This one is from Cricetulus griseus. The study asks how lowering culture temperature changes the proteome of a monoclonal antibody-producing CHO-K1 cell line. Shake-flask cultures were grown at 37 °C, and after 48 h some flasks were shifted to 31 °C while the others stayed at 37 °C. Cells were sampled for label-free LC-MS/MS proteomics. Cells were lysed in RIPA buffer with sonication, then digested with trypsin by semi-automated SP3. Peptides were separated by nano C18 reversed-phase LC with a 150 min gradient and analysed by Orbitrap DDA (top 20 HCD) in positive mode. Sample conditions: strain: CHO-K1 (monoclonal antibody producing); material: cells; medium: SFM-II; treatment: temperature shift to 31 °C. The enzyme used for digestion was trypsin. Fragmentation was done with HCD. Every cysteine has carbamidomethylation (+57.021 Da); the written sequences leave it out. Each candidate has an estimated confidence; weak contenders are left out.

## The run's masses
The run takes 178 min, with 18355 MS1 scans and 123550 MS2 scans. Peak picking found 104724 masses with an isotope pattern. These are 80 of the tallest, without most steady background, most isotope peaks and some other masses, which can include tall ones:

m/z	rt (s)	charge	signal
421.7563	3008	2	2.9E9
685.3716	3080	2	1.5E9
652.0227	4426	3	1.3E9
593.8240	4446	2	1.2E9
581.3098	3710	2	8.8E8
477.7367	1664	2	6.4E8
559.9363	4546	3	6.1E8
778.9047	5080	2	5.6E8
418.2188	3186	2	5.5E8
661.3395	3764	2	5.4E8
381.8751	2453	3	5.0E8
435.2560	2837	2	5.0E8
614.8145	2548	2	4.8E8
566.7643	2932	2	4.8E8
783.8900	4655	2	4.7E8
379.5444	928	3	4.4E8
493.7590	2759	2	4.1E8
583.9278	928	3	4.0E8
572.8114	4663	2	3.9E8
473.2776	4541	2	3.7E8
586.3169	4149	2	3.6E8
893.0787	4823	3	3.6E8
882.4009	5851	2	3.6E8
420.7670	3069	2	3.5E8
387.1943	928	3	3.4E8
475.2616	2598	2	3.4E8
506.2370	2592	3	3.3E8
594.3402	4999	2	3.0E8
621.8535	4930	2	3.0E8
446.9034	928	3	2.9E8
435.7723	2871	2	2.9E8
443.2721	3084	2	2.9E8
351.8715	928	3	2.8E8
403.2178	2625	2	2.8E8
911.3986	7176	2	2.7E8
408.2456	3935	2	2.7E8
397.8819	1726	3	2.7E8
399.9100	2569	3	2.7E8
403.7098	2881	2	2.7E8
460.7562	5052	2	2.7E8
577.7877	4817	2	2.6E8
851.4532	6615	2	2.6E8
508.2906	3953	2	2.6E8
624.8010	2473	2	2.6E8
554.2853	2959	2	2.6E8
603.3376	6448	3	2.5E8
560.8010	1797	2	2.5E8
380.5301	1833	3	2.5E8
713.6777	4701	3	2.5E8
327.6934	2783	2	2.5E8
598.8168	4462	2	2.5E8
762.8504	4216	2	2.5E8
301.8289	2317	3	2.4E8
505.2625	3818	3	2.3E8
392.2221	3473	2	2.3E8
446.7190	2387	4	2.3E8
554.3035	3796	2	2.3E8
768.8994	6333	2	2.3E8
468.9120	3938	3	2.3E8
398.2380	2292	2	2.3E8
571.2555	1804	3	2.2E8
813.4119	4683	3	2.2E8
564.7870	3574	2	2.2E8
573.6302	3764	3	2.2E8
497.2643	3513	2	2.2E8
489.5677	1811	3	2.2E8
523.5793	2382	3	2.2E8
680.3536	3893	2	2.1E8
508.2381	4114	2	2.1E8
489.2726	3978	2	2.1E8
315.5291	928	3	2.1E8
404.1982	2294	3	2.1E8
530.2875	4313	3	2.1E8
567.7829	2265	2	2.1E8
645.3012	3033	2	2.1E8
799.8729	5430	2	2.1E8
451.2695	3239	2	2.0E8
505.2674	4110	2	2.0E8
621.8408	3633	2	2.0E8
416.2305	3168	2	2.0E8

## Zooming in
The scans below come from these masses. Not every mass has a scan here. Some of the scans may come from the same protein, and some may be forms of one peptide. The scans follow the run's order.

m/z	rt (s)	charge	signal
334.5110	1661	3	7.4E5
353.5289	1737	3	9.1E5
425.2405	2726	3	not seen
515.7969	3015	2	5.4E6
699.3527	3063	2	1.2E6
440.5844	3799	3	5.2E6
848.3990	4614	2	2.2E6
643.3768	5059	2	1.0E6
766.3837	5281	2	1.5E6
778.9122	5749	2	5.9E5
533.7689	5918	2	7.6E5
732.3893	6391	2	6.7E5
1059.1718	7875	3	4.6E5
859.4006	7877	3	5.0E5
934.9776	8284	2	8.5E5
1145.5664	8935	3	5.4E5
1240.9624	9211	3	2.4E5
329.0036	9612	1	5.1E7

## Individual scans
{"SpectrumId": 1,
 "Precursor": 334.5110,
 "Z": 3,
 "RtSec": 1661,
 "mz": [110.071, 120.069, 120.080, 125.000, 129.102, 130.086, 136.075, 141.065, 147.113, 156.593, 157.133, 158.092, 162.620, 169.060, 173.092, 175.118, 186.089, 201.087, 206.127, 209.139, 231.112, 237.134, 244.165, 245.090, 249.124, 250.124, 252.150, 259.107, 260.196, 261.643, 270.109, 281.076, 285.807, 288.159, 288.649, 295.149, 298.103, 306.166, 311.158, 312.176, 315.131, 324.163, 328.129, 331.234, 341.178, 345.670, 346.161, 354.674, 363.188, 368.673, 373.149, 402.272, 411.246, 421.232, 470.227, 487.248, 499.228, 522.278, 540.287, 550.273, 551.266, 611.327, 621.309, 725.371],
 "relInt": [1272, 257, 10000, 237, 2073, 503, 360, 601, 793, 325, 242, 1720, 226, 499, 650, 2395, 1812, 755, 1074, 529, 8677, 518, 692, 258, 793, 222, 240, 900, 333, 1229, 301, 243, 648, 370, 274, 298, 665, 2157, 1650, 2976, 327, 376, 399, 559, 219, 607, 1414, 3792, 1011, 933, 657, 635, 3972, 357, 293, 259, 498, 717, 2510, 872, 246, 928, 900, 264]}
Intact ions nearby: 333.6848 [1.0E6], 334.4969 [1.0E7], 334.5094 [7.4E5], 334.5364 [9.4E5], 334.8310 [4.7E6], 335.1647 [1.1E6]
Best candidate: IYGQIDHR
Confidence in the match: probable, 95%
From: Uncharacterized protein (I79_000594, G3GSI0)
Labelled peaks: H immonium 110.07, Y immonium 136.08, y2(2+) 156.59, y1-NH3 158.09, y1 175.12, y4-H2O(2+) 261.64, y2-NH3 295.15, y2 312.18, y6-NH3(2+) 354.67, y6(2+) 363.19, y4-H2O 522.28, y4 540.29, y6 725.37

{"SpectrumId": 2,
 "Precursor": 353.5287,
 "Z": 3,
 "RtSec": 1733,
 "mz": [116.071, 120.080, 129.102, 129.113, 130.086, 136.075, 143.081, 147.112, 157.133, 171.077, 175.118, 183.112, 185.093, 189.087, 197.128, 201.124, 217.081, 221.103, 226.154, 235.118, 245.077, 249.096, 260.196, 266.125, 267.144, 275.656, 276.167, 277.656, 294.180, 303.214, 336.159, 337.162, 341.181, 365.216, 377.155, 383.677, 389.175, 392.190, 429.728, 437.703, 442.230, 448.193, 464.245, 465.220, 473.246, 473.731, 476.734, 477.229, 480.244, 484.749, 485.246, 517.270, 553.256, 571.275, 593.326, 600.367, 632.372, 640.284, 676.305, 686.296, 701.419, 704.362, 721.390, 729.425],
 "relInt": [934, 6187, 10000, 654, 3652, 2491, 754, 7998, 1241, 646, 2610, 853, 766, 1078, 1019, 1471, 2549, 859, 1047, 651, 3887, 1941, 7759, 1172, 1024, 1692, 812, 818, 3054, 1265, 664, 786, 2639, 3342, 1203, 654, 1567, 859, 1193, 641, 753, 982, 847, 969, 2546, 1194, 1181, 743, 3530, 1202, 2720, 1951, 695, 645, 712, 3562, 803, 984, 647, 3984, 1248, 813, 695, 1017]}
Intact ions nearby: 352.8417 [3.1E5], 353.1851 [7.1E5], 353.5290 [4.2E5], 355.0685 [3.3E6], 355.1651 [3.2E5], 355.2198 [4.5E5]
Best candidate: LDETPKDIK
Confidence in the match: secure, 99%
From: Ubiquitin-like modifier-activating enzyme ATG7 (LOC100754902, A0A8C2MDS4)
Labelled peaks: y1-H2O 129.10, y1-NH3 130.09, y1 147.11, a2 201.12, y2 260.20, internal PKD 341.18, internal TPKD 442.23, y8-H2O(2+) 464.25, y8(2+) 473.25, y5 600.37, y6 701.42
Apparently also in the isolation window: AQHQLGEFK, 3+, precursor 353.19. Ions: y2 294.18, b3 337.16, b4 465.22, y4 480.24, y5 593.33, y6 721.39

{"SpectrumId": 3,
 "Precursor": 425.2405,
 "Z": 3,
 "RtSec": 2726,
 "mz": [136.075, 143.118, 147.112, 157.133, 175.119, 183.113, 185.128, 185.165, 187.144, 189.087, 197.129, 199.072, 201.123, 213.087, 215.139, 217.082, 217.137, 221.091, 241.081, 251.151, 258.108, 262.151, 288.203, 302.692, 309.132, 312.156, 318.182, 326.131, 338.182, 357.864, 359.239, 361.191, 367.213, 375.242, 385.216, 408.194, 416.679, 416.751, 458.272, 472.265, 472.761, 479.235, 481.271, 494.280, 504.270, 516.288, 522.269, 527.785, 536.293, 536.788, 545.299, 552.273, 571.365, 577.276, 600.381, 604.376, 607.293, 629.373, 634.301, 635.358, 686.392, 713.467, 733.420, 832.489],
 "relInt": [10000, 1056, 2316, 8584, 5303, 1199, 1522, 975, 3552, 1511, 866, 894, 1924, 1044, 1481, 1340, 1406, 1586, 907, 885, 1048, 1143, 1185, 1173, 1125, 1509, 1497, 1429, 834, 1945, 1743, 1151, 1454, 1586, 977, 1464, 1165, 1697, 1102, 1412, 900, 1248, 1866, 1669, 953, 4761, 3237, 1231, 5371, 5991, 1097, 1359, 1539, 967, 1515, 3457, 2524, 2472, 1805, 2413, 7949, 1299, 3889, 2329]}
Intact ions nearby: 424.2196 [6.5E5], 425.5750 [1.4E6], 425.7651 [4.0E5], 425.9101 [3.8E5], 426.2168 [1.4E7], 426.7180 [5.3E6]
Best candidate: ALQEVESTLKR
Confidence in the match: secure, 99%
From: Neugrin (Ngrn, A0A3L7HXR8)
Labelled peaks: a2 157.13, y1 175.12, b2 185.13, y5(2+) 302.69, y6(2+) 367.21, y7(2+) 416.75, y8-H2O(2+) 472.27, y8-NH3(2+) 472.76, y8(2+) 481.27, y9-H2O(2+) 536.29, y9-NH3(2+) 536.79, y9(2+) 545.30, y5 604.38, y6 733.42, y7 832.49

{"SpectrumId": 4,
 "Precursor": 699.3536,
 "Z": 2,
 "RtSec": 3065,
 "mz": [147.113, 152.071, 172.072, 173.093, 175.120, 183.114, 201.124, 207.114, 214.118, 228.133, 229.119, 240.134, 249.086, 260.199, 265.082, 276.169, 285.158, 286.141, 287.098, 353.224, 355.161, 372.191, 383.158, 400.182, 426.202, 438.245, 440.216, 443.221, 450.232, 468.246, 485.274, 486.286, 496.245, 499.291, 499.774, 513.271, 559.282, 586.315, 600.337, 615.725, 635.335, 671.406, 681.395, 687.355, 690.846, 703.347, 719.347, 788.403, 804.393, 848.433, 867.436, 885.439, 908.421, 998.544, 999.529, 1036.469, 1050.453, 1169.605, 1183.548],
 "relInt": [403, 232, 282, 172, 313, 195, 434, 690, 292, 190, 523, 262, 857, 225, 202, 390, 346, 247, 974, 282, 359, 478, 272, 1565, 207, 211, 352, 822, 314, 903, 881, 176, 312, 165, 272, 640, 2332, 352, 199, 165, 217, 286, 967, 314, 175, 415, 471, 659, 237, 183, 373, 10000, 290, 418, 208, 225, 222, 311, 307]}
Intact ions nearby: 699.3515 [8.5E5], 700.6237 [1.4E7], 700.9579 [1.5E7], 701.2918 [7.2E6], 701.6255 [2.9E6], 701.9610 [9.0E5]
Best candidate: LDGNLPTQPGETR
Confidence in the match: secure, 99%
From: Tubulin-specific chaperone D (Tbcd, A0A9J7GD53)
Labelled peaks: internal GN 172.07, y1 175.12, a2 201.12, b2 229.12, y2 276.17, internal GNL 285.16, b3 286.14, internal DGN 287.10, a4 372.19, b4-NH3 383.16, b4 400.18, y8(2+) 443.22, a5 485.27, b5-NH3 496.25, y9(2+) 499.77, b5 513.27, y5 559.28, y6 687.36, parent-NH3(2+) 690.85, y7 788.40, y8-H2O 867.44, y8 885.44, y9 998.54, y11 1169.61

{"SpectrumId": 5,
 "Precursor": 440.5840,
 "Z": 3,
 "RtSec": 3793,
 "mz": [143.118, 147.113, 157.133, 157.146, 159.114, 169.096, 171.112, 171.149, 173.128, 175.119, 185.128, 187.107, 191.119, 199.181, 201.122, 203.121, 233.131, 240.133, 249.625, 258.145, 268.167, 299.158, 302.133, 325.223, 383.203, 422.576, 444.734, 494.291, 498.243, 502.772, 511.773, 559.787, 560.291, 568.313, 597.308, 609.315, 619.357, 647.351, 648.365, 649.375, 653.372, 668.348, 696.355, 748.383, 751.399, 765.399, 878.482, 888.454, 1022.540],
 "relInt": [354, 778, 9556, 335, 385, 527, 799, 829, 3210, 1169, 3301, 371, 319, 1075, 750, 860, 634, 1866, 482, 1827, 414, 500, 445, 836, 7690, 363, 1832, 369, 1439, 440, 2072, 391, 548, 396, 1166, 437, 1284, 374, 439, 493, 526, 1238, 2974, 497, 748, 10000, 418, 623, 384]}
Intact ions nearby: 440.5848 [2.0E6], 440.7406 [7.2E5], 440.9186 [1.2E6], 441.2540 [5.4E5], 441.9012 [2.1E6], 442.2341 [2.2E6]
Best candidate: ALLGSLPAVHGER
Confidence in the match: secure, 99%
From: Tubulin-specific chaperone D (Tbcd, A0A9J7GD53)
Labelled peaks: internal LG-CO 143.12, a2 157.13, internal PA 169.10, internal LG 171.11, internal SL-CO 173.13, y1 175.12, b2 185.13, internal SL 201.12, internal LGS-H2O 240.13, y4(2+) 249.63, internal LGS 258.15, internal PAV 268.17, y5(2+) 299.16, y7(2+) 383.20, y4 498.24, y10-H2O(2+) 502.77, y10(2+) 511.77, y11(2+) 568.31, y5 597.31, y6 668.35, y7-NH3 748.38, y7 765.40, y8 878.48, y10 1022.54

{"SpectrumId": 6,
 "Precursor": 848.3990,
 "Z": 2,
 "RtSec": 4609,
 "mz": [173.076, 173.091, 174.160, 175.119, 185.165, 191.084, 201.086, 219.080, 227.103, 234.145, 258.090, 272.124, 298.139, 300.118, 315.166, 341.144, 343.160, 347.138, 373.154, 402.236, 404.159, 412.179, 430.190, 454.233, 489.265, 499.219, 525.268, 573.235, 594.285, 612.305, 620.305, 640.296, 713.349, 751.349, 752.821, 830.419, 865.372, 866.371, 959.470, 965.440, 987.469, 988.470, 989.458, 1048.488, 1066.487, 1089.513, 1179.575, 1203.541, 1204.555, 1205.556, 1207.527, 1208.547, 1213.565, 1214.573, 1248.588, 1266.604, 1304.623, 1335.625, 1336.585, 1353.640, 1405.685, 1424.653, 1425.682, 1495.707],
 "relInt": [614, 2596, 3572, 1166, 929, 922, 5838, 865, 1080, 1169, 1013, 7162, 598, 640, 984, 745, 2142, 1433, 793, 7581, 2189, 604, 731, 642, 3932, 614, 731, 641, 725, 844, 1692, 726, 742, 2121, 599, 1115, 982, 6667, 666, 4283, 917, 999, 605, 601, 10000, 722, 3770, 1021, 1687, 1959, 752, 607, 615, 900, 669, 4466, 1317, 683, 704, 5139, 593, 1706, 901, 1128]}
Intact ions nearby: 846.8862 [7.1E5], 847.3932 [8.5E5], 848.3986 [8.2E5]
Best candidate: AEAASSLTVDMMSPASK
Confidence in the match: secure, 99%
From: Golgi reassembly stacking protein 2 (Gorasp2, A0A8C2M449)
Labelled peaks: a2 173.09, internal MS-CO 191.08, b2 201.09, internal MS 219.08, y2 234.15, b3 272.12, a4 315.17, b4 343.16, y4 402.24, b5-H2O 412.18, b5 430.19, y5 489.27, b6-H2O 499.22, b7-H2O 612.31, y6 620.31, b8-H2O 713.35, y7 751.35, b9 830.42, y8 866.37, y9 965.44, y10-H2O 1048.49, y10 1066.49, y11 1179.58, b12 1207.53, y12-H2O 1248.59, y12 1266.60, y13-H2O 1335.63, y13 1353.64, y14 1424.65, y15 1495.71

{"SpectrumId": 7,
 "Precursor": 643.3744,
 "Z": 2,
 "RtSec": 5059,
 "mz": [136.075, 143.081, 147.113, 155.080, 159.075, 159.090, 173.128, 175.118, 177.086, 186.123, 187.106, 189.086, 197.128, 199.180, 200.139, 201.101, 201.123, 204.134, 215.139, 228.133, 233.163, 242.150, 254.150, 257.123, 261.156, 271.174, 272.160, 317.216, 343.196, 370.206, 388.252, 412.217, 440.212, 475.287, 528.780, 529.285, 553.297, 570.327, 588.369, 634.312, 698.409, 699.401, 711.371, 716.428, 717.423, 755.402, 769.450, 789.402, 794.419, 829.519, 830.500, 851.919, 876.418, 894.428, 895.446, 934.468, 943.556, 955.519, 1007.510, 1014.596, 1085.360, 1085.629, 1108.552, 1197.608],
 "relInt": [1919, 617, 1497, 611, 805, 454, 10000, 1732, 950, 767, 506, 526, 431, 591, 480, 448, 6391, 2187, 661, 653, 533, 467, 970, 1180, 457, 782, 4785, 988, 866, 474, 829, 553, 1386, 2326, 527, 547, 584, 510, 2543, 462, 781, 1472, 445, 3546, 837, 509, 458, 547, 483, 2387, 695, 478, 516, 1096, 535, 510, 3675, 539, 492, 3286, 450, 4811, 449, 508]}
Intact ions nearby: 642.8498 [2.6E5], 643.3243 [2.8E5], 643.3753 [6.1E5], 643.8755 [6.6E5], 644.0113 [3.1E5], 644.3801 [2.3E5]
Best candidate: SLAANLQLSALGK
Confidence in the match: secure, 99%
From: Tubulin-specific chaperone D (Tbcd, A0A9J7GD53)
Labelled peaks: internal AA 143.08, y1 147.11, internal SA 159.08, a2 173.13, y2-H2O 186.12, y2-NH3 187.11, internal NL-CO 200.14, b2 201.12, y2 204.13, internal NL 228.13, internal LQ 242.15, b3-H2O 254.15, internal AAN 257.12, b3 272.16, y3 317.22, b4 343.20, internal LAAN 370.21, y4 388.25, b5-NH3 440.21, y5 475.29, b6-NH3 553.30, b6 570.33, y6 588.37, y7-NH3 699.40, y7 716.43, y8 829.52, y9 943.56, y10 1014.60, y11 1085.63

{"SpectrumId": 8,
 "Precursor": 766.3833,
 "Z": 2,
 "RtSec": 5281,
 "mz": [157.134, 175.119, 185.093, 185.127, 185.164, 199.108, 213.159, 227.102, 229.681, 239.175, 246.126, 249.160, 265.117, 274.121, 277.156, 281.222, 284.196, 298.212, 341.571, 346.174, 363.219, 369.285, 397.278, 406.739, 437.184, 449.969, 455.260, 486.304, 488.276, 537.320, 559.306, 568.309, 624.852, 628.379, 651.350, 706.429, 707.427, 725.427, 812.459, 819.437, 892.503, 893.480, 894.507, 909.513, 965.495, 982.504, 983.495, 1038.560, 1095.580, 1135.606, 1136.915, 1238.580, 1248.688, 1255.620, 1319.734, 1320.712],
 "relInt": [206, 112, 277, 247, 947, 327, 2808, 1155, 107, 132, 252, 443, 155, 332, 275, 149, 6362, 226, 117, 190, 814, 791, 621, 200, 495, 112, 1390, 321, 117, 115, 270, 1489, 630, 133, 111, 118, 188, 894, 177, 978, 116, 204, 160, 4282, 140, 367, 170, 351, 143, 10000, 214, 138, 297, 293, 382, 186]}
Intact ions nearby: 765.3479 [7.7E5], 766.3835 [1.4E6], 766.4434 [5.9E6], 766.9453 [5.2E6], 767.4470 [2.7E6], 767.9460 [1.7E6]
Best candidate: YICIYPAYLNNK
Confidence in the match: probable, 90%
From: Signal recognition particle 19 kDa protein (Srp19, A0A3L7I977)
Labelled peaks: a2 249.16, b2 277.16, b3 437.18, y4 488.28, y5 651.35, y7 819.44, y8 982.50, y9 1095.58, y10-NH3 1238.58, y10 1255.62
Apparently also in the isolation window: VLALPEPSPAAPTLR, 2+, precursor 766.44. Ions: y1 175.12, b2 213.16, b3 284.20, y4 486.30, y6 628.38, y8 812.46, y9 909.51, y10 1038.56, y11 1135.61, y13 1319.73

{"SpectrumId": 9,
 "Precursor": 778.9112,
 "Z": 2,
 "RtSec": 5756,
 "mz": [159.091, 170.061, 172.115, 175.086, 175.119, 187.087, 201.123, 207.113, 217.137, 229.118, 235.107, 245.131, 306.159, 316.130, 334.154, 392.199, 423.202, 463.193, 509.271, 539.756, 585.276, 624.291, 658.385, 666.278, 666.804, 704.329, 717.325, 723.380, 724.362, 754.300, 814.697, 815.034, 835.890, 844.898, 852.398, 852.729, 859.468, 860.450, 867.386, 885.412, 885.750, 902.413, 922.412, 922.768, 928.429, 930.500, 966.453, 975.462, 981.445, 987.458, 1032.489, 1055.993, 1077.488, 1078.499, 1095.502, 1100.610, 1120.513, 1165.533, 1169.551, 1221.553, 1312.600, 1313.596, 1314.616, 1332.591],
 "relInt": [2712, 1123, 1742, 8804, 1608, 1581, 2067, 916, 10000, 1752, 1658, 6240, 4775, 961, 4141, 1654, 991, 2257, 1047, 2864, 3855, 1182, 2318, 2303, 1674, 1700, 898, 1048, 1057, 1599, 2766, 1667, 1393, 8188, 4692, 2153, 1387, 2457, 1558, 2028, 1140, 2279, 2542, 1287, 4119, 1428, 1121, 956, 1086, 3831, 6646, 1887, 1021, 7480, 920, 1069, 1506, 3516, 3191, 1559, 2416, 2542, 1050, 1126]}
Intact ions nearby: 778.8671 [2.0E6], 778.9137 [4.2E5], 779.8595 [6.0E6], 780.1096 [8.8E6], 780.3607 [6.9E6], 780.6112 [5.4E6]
Best candidate: EVDLGLAADVGTLQR
Confidence in the match: probable, 90%
From: Delta(3,5)-Delta(2,4)-dienoyl-CoA isomerase, mitochondrial (Ech1, A0A8C2QK02)
Labelled peaks: y1 175.12, a2 201.12, b2 229.12, y8 859.47, y9 930.50, y11 1100.61
Apparently also in the isolation window: FWEVISDEHGIDPTGTYHGDSDLQLER, 4+, precursor 779.85. Ions: b2 334.15, y5 658.39, y7 860.45, y9 1032.49, y10 1169.55

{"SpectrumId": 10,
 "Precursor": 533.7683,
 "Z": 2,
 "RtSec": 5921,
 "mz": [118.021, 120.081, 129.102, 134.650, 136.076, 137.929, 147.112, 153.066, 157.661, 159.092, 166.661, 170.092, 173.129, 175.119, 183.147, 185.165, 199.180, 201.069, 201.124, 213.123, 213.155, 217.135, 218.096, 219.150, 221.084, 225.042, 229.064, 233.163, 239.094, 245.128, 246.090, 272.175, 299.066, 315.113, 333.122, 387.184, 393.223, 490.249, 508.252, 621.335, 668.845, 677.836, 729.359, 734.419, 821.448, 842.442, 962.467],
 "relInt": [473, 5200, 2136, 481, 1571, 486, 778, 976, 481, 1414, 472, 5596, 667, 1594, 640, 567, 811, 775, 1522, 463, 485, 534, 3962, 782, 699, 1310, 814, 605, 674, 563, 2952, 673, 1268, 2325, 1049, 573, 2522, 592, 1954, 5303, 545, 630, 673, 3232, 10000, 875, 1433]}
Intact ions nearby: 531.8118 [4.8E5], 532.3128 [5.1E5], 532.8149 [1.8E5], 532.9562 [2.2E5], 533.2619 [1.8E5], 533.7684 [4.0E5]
Best candidate: NMSILDAFR
Confidence in the match: secure, 99%
From: Double-strand break repair protein (Mre11, G3HSN6)
Labelled peaks: F immonium 120.08, internal SI-CO 173.13, y1 175.12, internal SI 201.12, a2 218.10, b2-NH3 229.06, b2 246.09, b3-H2O 315.11, b3 333.12, y3 393.22, y4 508.25, y5 621.34, y6 734.42, y7 821.45

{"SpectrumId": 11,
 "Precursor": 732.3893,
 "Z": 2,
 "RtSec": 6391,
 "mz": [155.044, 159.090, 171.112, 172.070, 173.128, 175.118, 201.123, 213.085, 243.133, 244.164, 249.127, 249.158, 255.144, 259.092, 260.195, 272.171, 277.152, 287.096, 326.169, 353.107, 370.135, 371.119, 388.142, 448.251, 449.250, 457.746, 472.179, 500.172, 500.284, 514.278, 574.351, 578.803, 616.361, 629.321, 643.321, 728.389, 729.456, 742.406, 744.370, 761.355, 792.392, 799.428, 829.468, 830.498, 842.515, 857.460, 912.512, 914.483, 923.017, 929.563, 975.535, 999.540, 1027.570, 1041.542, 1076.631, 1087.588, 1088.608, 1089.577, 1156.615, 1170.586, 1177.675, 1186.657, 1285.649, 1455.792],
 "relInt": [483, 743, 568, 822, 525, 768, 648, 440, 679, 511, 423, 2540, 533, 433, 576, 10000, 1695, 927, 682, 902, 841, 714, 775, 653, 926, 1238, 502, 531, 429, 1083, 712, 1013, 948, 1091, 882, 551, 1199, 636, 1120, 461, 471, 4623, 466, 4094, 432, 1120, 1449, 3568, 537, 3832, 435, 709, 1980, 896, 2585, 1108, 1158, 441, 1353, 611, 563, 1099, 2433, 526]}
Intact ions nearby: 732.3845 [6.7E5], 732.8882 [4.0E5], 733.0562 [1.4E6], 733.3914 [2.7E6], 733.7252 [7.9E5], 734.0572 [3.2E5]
Best candidate: GNDTFVTLNEILK
Confidence in the match: secure, 99%
From: Double-strand break repair protein (Mre11, G3HSN6)
Labelled peaks: b2-NH3 155.04, b2 172.07, y2 260.20, b3 287.10, b4-H2O 370.14, b4-NH3 371.12, b4 388.14, y5 616.36, y6 729.46, y7 830.50, y8 929.56, y9 1076.63, y10 1177.68
Apparently also in the isolation window: RPFTQNLGLEELGIELDPR, 3+, precursor 733.06. Ions: y1 175.12, y2 272.17, y5 629.32, y6 742.41, b6 744.37, y7 799.43, b7 857.46, y8 912.51, b8 914.48, y10 1170.59, b11 1285.65

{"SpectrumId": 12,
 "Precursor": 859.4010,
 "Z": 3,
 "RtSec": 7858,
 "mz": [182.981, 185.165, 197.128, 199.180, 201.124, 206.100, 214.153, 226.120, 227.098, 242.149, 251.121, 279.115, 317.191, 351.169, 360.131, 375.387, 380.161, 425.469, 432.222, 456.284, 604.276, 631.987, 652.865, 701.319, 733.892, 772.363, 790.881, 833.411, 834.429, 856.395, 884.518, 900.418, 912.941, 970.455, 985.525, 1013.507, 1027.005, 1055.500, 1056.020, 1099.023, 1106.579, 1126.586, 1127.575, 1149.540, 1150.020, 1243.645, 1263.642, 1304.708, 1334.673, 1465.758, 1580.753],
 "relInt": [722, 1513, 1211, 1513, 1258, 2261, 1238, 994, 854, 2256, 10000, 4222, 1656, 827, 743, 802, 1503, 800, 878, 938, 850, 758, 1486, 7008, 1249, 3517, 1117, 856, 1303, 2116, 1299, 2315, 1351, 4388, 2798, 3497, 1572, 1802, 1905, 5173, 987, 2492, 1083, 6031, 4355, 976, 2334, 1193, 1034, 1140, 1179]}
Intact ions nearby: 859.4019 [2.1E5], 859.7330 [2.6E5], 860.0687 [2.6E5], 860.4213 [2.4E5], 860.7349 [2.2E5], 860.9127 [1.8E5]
Best candidate: MFTSGIDIMDMAHLLQAPGDDAAR
Confidence in the match: secure, 99%
From: Delta(3,5)-Delta(2,4)-dienoyl-CoA isomerase, mitochondrial (Ech1, A0A8C2QK02)
Labelled peaks: internal LQ-CO 214.15, internal APG 226.12, internal LQ 242.15, a2 251.12, b2 279.12, y3 317.19, y7(2+) 351.17, b3 380.16, y4 432.22, y6 604.28, y7 701.32, y8 772.36, y15(2+) 790.88, y16(2+) 856.40, y9 900.42, y17(2+) 912.94, y18(2+) 970.46, y10 1013.51, y19(2+) 1027.01, y20(2+) 1055.50, y21(2+) 1099.02, y11 1126.59, y22(2+) 1149.54, y12 1263.64, y13 1334.67, y15 1580.75

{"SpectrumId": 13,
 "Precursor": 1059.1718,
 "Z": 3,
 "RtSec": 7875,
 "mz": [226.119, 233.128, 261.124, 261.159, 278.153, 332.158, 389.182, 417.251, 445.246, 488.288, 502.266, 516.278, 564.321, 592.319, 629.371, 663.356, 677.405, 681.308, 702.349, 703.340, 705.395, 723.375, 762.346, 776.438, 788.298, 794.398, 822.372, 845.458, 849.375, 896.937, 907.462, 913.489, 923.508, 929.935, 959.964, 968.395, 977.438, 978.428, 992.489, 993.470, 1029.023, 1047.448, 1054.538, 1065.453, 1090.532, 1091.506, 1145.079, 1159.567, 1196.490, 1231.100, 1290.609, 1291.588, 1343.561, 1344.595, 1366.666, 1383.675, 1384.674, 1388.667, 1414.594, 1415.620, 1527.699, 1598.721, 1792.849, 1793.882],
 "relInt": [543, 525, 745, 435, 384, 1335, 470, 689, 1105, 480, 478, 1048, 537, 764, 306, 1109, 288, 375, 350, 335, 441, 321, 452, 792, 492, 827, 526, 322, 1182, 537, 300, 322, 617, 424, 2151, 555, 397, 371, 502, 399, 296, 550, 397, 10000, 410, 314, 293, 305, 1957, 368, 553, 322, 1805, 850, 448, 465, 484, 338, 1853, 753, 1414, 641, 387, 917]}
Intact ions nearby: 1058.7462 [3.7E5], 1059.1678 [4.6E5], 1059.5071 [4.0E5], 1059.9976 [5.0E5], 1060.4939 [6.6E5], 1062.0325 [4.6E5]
Best candidate: EPGEAGSAVETELIPQ(deam)YLAELQSPEEMTR
Confidence in the match: favoured, 65%
Close rivals: EPGEAGSAVETELIPQYLAELQSPEEMTR selected as M+1 (outside chance, 15%)
Either deamidation, or the instrument picked a heavier isotope.
From: Tubulin-specific chaperone D (Tbcd, A0A9J7GD53), if the peptide is right
Labelled peaks under the best match: y12(2+) 702.35, y6 762.35, y7 849.38, y15(2+) 896.94, y8 977.44, y9 1090.53, y11 1290.61, b14 1383.68, b14 13C 1384.67, y15 1792.85

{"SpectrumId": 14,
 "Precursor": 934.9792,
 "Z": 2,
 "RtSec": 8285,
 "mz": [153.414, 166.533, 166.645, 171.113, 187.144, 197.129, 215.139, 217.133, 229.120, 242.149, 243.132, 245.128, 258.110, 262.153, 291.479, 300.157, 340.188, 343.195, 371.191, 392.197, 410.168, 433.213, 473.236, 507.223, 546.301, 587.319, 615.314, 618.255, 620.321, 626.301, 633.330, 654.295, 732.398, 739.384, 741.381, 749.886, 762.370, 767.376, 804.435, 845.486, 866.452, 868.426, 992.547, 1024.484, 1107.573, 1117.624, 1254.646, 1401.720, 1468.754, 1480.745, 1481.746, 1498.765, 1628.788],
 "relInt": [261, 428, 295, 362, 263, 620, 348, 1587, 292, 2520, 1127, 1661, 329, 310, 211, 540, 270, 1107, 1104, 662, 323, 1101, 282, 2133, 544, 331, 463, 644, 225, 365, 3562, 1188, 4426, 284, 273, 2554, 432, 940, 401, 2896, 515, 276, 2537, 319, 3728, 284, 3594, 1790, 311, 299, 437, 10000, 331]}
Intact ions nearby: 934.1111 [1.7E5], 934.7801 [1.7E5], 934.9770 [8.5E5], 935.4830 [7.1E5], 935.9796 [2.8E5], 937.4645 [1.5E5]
Best candidate: AGLEPFFDFIVSINGSR
Confidence in the match: secure, 99%
From: Golgi reassembly stacking protein 2 (Gorasp2, A0A8C2M449)
Labelled peaks: internal GL 171.11, internal LE-CO 215.14, b3 242.15, internal LE 243.13, y2-NH3 245.13, y2 262.15, internal GLE 300.16, internal LEP 340.19, a4 343.20, b4 371.19, internal PFF 392.20, internal FFD 410.17, y4 433.21, internal PFFD 507.22, y5 546.30, a6 587.32, b6 615.31, y6 633.33, internal PFFDF 654.30, y7 732.40, y13-NH3(2+) 741.38, y13(2+) 749.89, b7 762.37, internal PFFDFI 767.38, y8 845.49, y9 992.55, b9 1024.48, y10 1107.57, y11 1254.65, y12 1401.72, y13-H2O 1480.75, y13-NH3 1481.75, y13 1498.77

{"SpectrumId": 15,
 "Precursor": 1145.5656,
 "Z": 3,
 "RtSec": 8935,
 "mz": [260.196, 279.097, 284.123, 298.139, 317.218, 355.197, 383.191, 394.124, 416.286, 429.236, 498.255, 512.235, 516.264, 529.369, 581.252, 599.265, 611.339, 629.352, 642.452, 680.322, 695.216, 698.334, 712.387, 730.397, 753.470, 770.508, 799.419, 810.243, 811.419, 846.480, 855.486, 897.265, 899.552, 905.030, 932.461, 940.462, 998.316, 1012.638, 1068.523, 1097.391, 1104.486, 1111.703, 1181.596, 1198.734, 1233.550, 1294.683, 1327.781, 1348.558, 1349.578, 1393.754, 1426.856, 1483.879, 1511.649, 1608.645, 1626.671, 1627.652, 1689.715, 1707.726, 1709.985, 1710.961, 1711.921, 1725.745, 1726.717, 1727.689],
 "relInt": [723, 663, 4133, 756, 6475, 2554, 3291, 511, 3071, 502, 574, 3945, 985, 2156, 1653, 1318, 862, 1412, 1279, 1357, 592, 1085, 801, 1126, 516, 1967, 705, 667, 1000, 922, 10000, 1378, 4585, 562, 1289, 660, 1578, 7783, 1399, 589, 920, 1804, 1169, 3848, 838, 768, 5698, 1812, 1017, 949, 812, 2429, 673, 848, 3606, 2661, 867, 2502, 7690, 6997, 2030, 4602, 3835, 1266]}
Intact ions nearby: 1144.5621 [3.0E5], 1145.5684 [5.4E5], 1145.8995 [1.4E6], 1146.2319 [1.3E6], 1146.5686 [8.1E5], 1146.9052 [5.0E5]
Best candidate: LLSDSLTSDGDEDYDVPEGVESVIEQLLVGLK
Confidence in the match: secure, 99%
From: Tubulin-specific chaperone D (Tbcd, A0A9J7GD53)
Labelled peaks: y2 260.20, internal DY 279.10, internal PEG 284.12, y3 317.22, internal VPEG 383.19, internal DYD 394.12, y4 416.29, b4 429.24, b5-H2O 498.26, internal PEGVE 512.24, b5 516.26, y5 529.37, internal PEGVES 599.27, b6-H2O 611.34, b6 629.35, y6 642.45, b7-H2O 712.39, b7 730.40, y7 770.51, b8-H2O 799.42, y16-H2O(2+) 846.48, y16(2+) 855.49, y8 899.55, y17(2+) 905.03, b9 932.46, y9 1012.64, b11 1104.49, y10 1111.70, y11 1198.73, b12 1233.55, y12 1327.78, b13 1348.56, y13 1426.86, y14 1483.88, b14 1511.65, b15-H2O 1608.65, b15 1626.67, b16-H2O 1707.73, y16 1709.99, b16 1725.75

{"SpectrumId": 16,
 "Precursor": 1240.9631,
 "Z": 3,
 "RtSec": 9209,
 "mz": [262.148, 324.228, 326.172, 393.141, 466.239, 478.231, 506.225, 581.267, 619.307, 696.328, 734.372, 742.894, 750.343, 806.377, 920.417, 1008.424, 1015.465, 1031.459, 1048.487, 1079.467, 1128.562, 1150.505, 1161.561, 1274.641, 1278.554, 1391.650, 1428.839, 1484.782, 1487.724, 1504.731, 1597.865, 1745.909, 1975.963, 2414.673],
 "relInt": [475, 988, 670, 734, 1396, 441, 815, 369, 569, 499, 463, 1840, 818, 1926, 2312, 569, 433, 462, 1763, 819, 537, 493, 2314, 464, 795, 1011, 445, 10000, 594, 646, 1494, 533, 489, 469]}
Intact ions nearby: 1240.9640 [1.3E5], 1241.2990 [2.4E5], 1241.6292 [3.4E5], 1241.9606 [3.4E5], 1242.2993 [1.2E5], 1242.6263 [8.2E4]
Best candidate: YDNILMEEAAQILEIETFIPLLLQNPQDGFSR
Confidence in the match: secure, 99%
From: RNA helicase aquarius (Aqr, A0A8C2MRH8)
Labelled peaks: y2 262.15, internal IPL 324.23, b3 393.14, y4 466.24, a4 478.23, b4 506.23, y5 581.27, b5 619.31, y13(2+) 742.89, b6 750.34, y7 806.38, y8 920.42, b8 1008.42, y9-NH3 1031.46, y9 1048.49, b9 1079.47, b10 1150.51, y10 1161.56, y11 1274.64, b11 1278.55, b12 1391.65, y13 1484.78, b13 1504.73, y14 1597.87

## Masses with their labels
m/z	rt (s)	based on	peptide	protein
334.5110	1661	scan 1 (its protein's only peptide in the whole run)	IYGQIDHR	Uncharacterized protein (G3GSI0) (rests on one peptide)
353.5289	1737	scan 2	LDETPKDIK	Ubiquitin-like modifier-activating enzyme ATG7 (A0A8C2MDS4)
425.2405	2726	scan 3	ALQEVESTLKR	Ngrn
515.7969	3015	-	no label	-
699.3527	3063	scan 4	LDGNLPTQPGETR	Tbcd
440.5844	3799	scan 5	ALLGSLPAVHGER	Tbcd
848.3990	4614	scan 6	AEAASSLTVDMMSPASK	Gorasp2
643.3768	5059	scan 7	SLAANLQLSALGK	Tbcd
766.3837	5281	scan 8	YICIYPAYLNNK	Srp19
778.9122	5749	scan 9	EVDLGLAADVGTLQR	Ech1
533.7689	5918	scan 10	NMSILDAFR	Mre11
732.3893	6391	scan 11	GNDTFVTLNEILK	Mre11
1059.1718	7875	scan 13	EPGEAGSAVETELIPQ(deam)YLAELQSPEEMTR (uncertain)	Tbcd, if the peptide is right
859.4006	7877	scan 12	MFTSGIDIMDMAHLLQAPGDDAAR	Ech1
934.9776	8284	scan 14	AGLEPFFDFIVSINGSR	Gorasp2
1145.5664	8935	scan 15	LLSDSLTSDGDEDYDVPEGVESVIEQLLVGLK	Tbcd
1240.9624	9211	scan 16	YDNILMEEAAQILEIETFIPLLLQNPQDGFSR	Aqr
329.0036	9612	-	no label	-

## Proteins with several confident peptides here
- Scans 4, 5, 7 and 15: 4 peptides of Tubulin-specific chaperone D (Tbcd, A0A9J7GD53). These scans cover residues 47-59, 179-191, 333-345 and 350-381 of its 1205 residues. Scan 13 may belong here too.
- Scans 6 and 14: 2 peptides of Golgi reassembly stacking protein 2 (Gorasp2, A0A8C2M449). These scans cover residues 31-47 and 406-422 of its 454 residues.
- Scans 9 and 12: 2 peptides of Delta(3,5)-Delta(2,4)-dienoyl-CoA isomerase, mitochondrial (Ech1, A0A8C2QK02). These scans cover residues 113-136 and 196-210 of its 327 residues.
- Scans 10 and 11: 2 peptides of Double-strand break repair protein (Mre11, G3HSN6). These scans cover residues 33-45 and 616-624 of its 705 residues.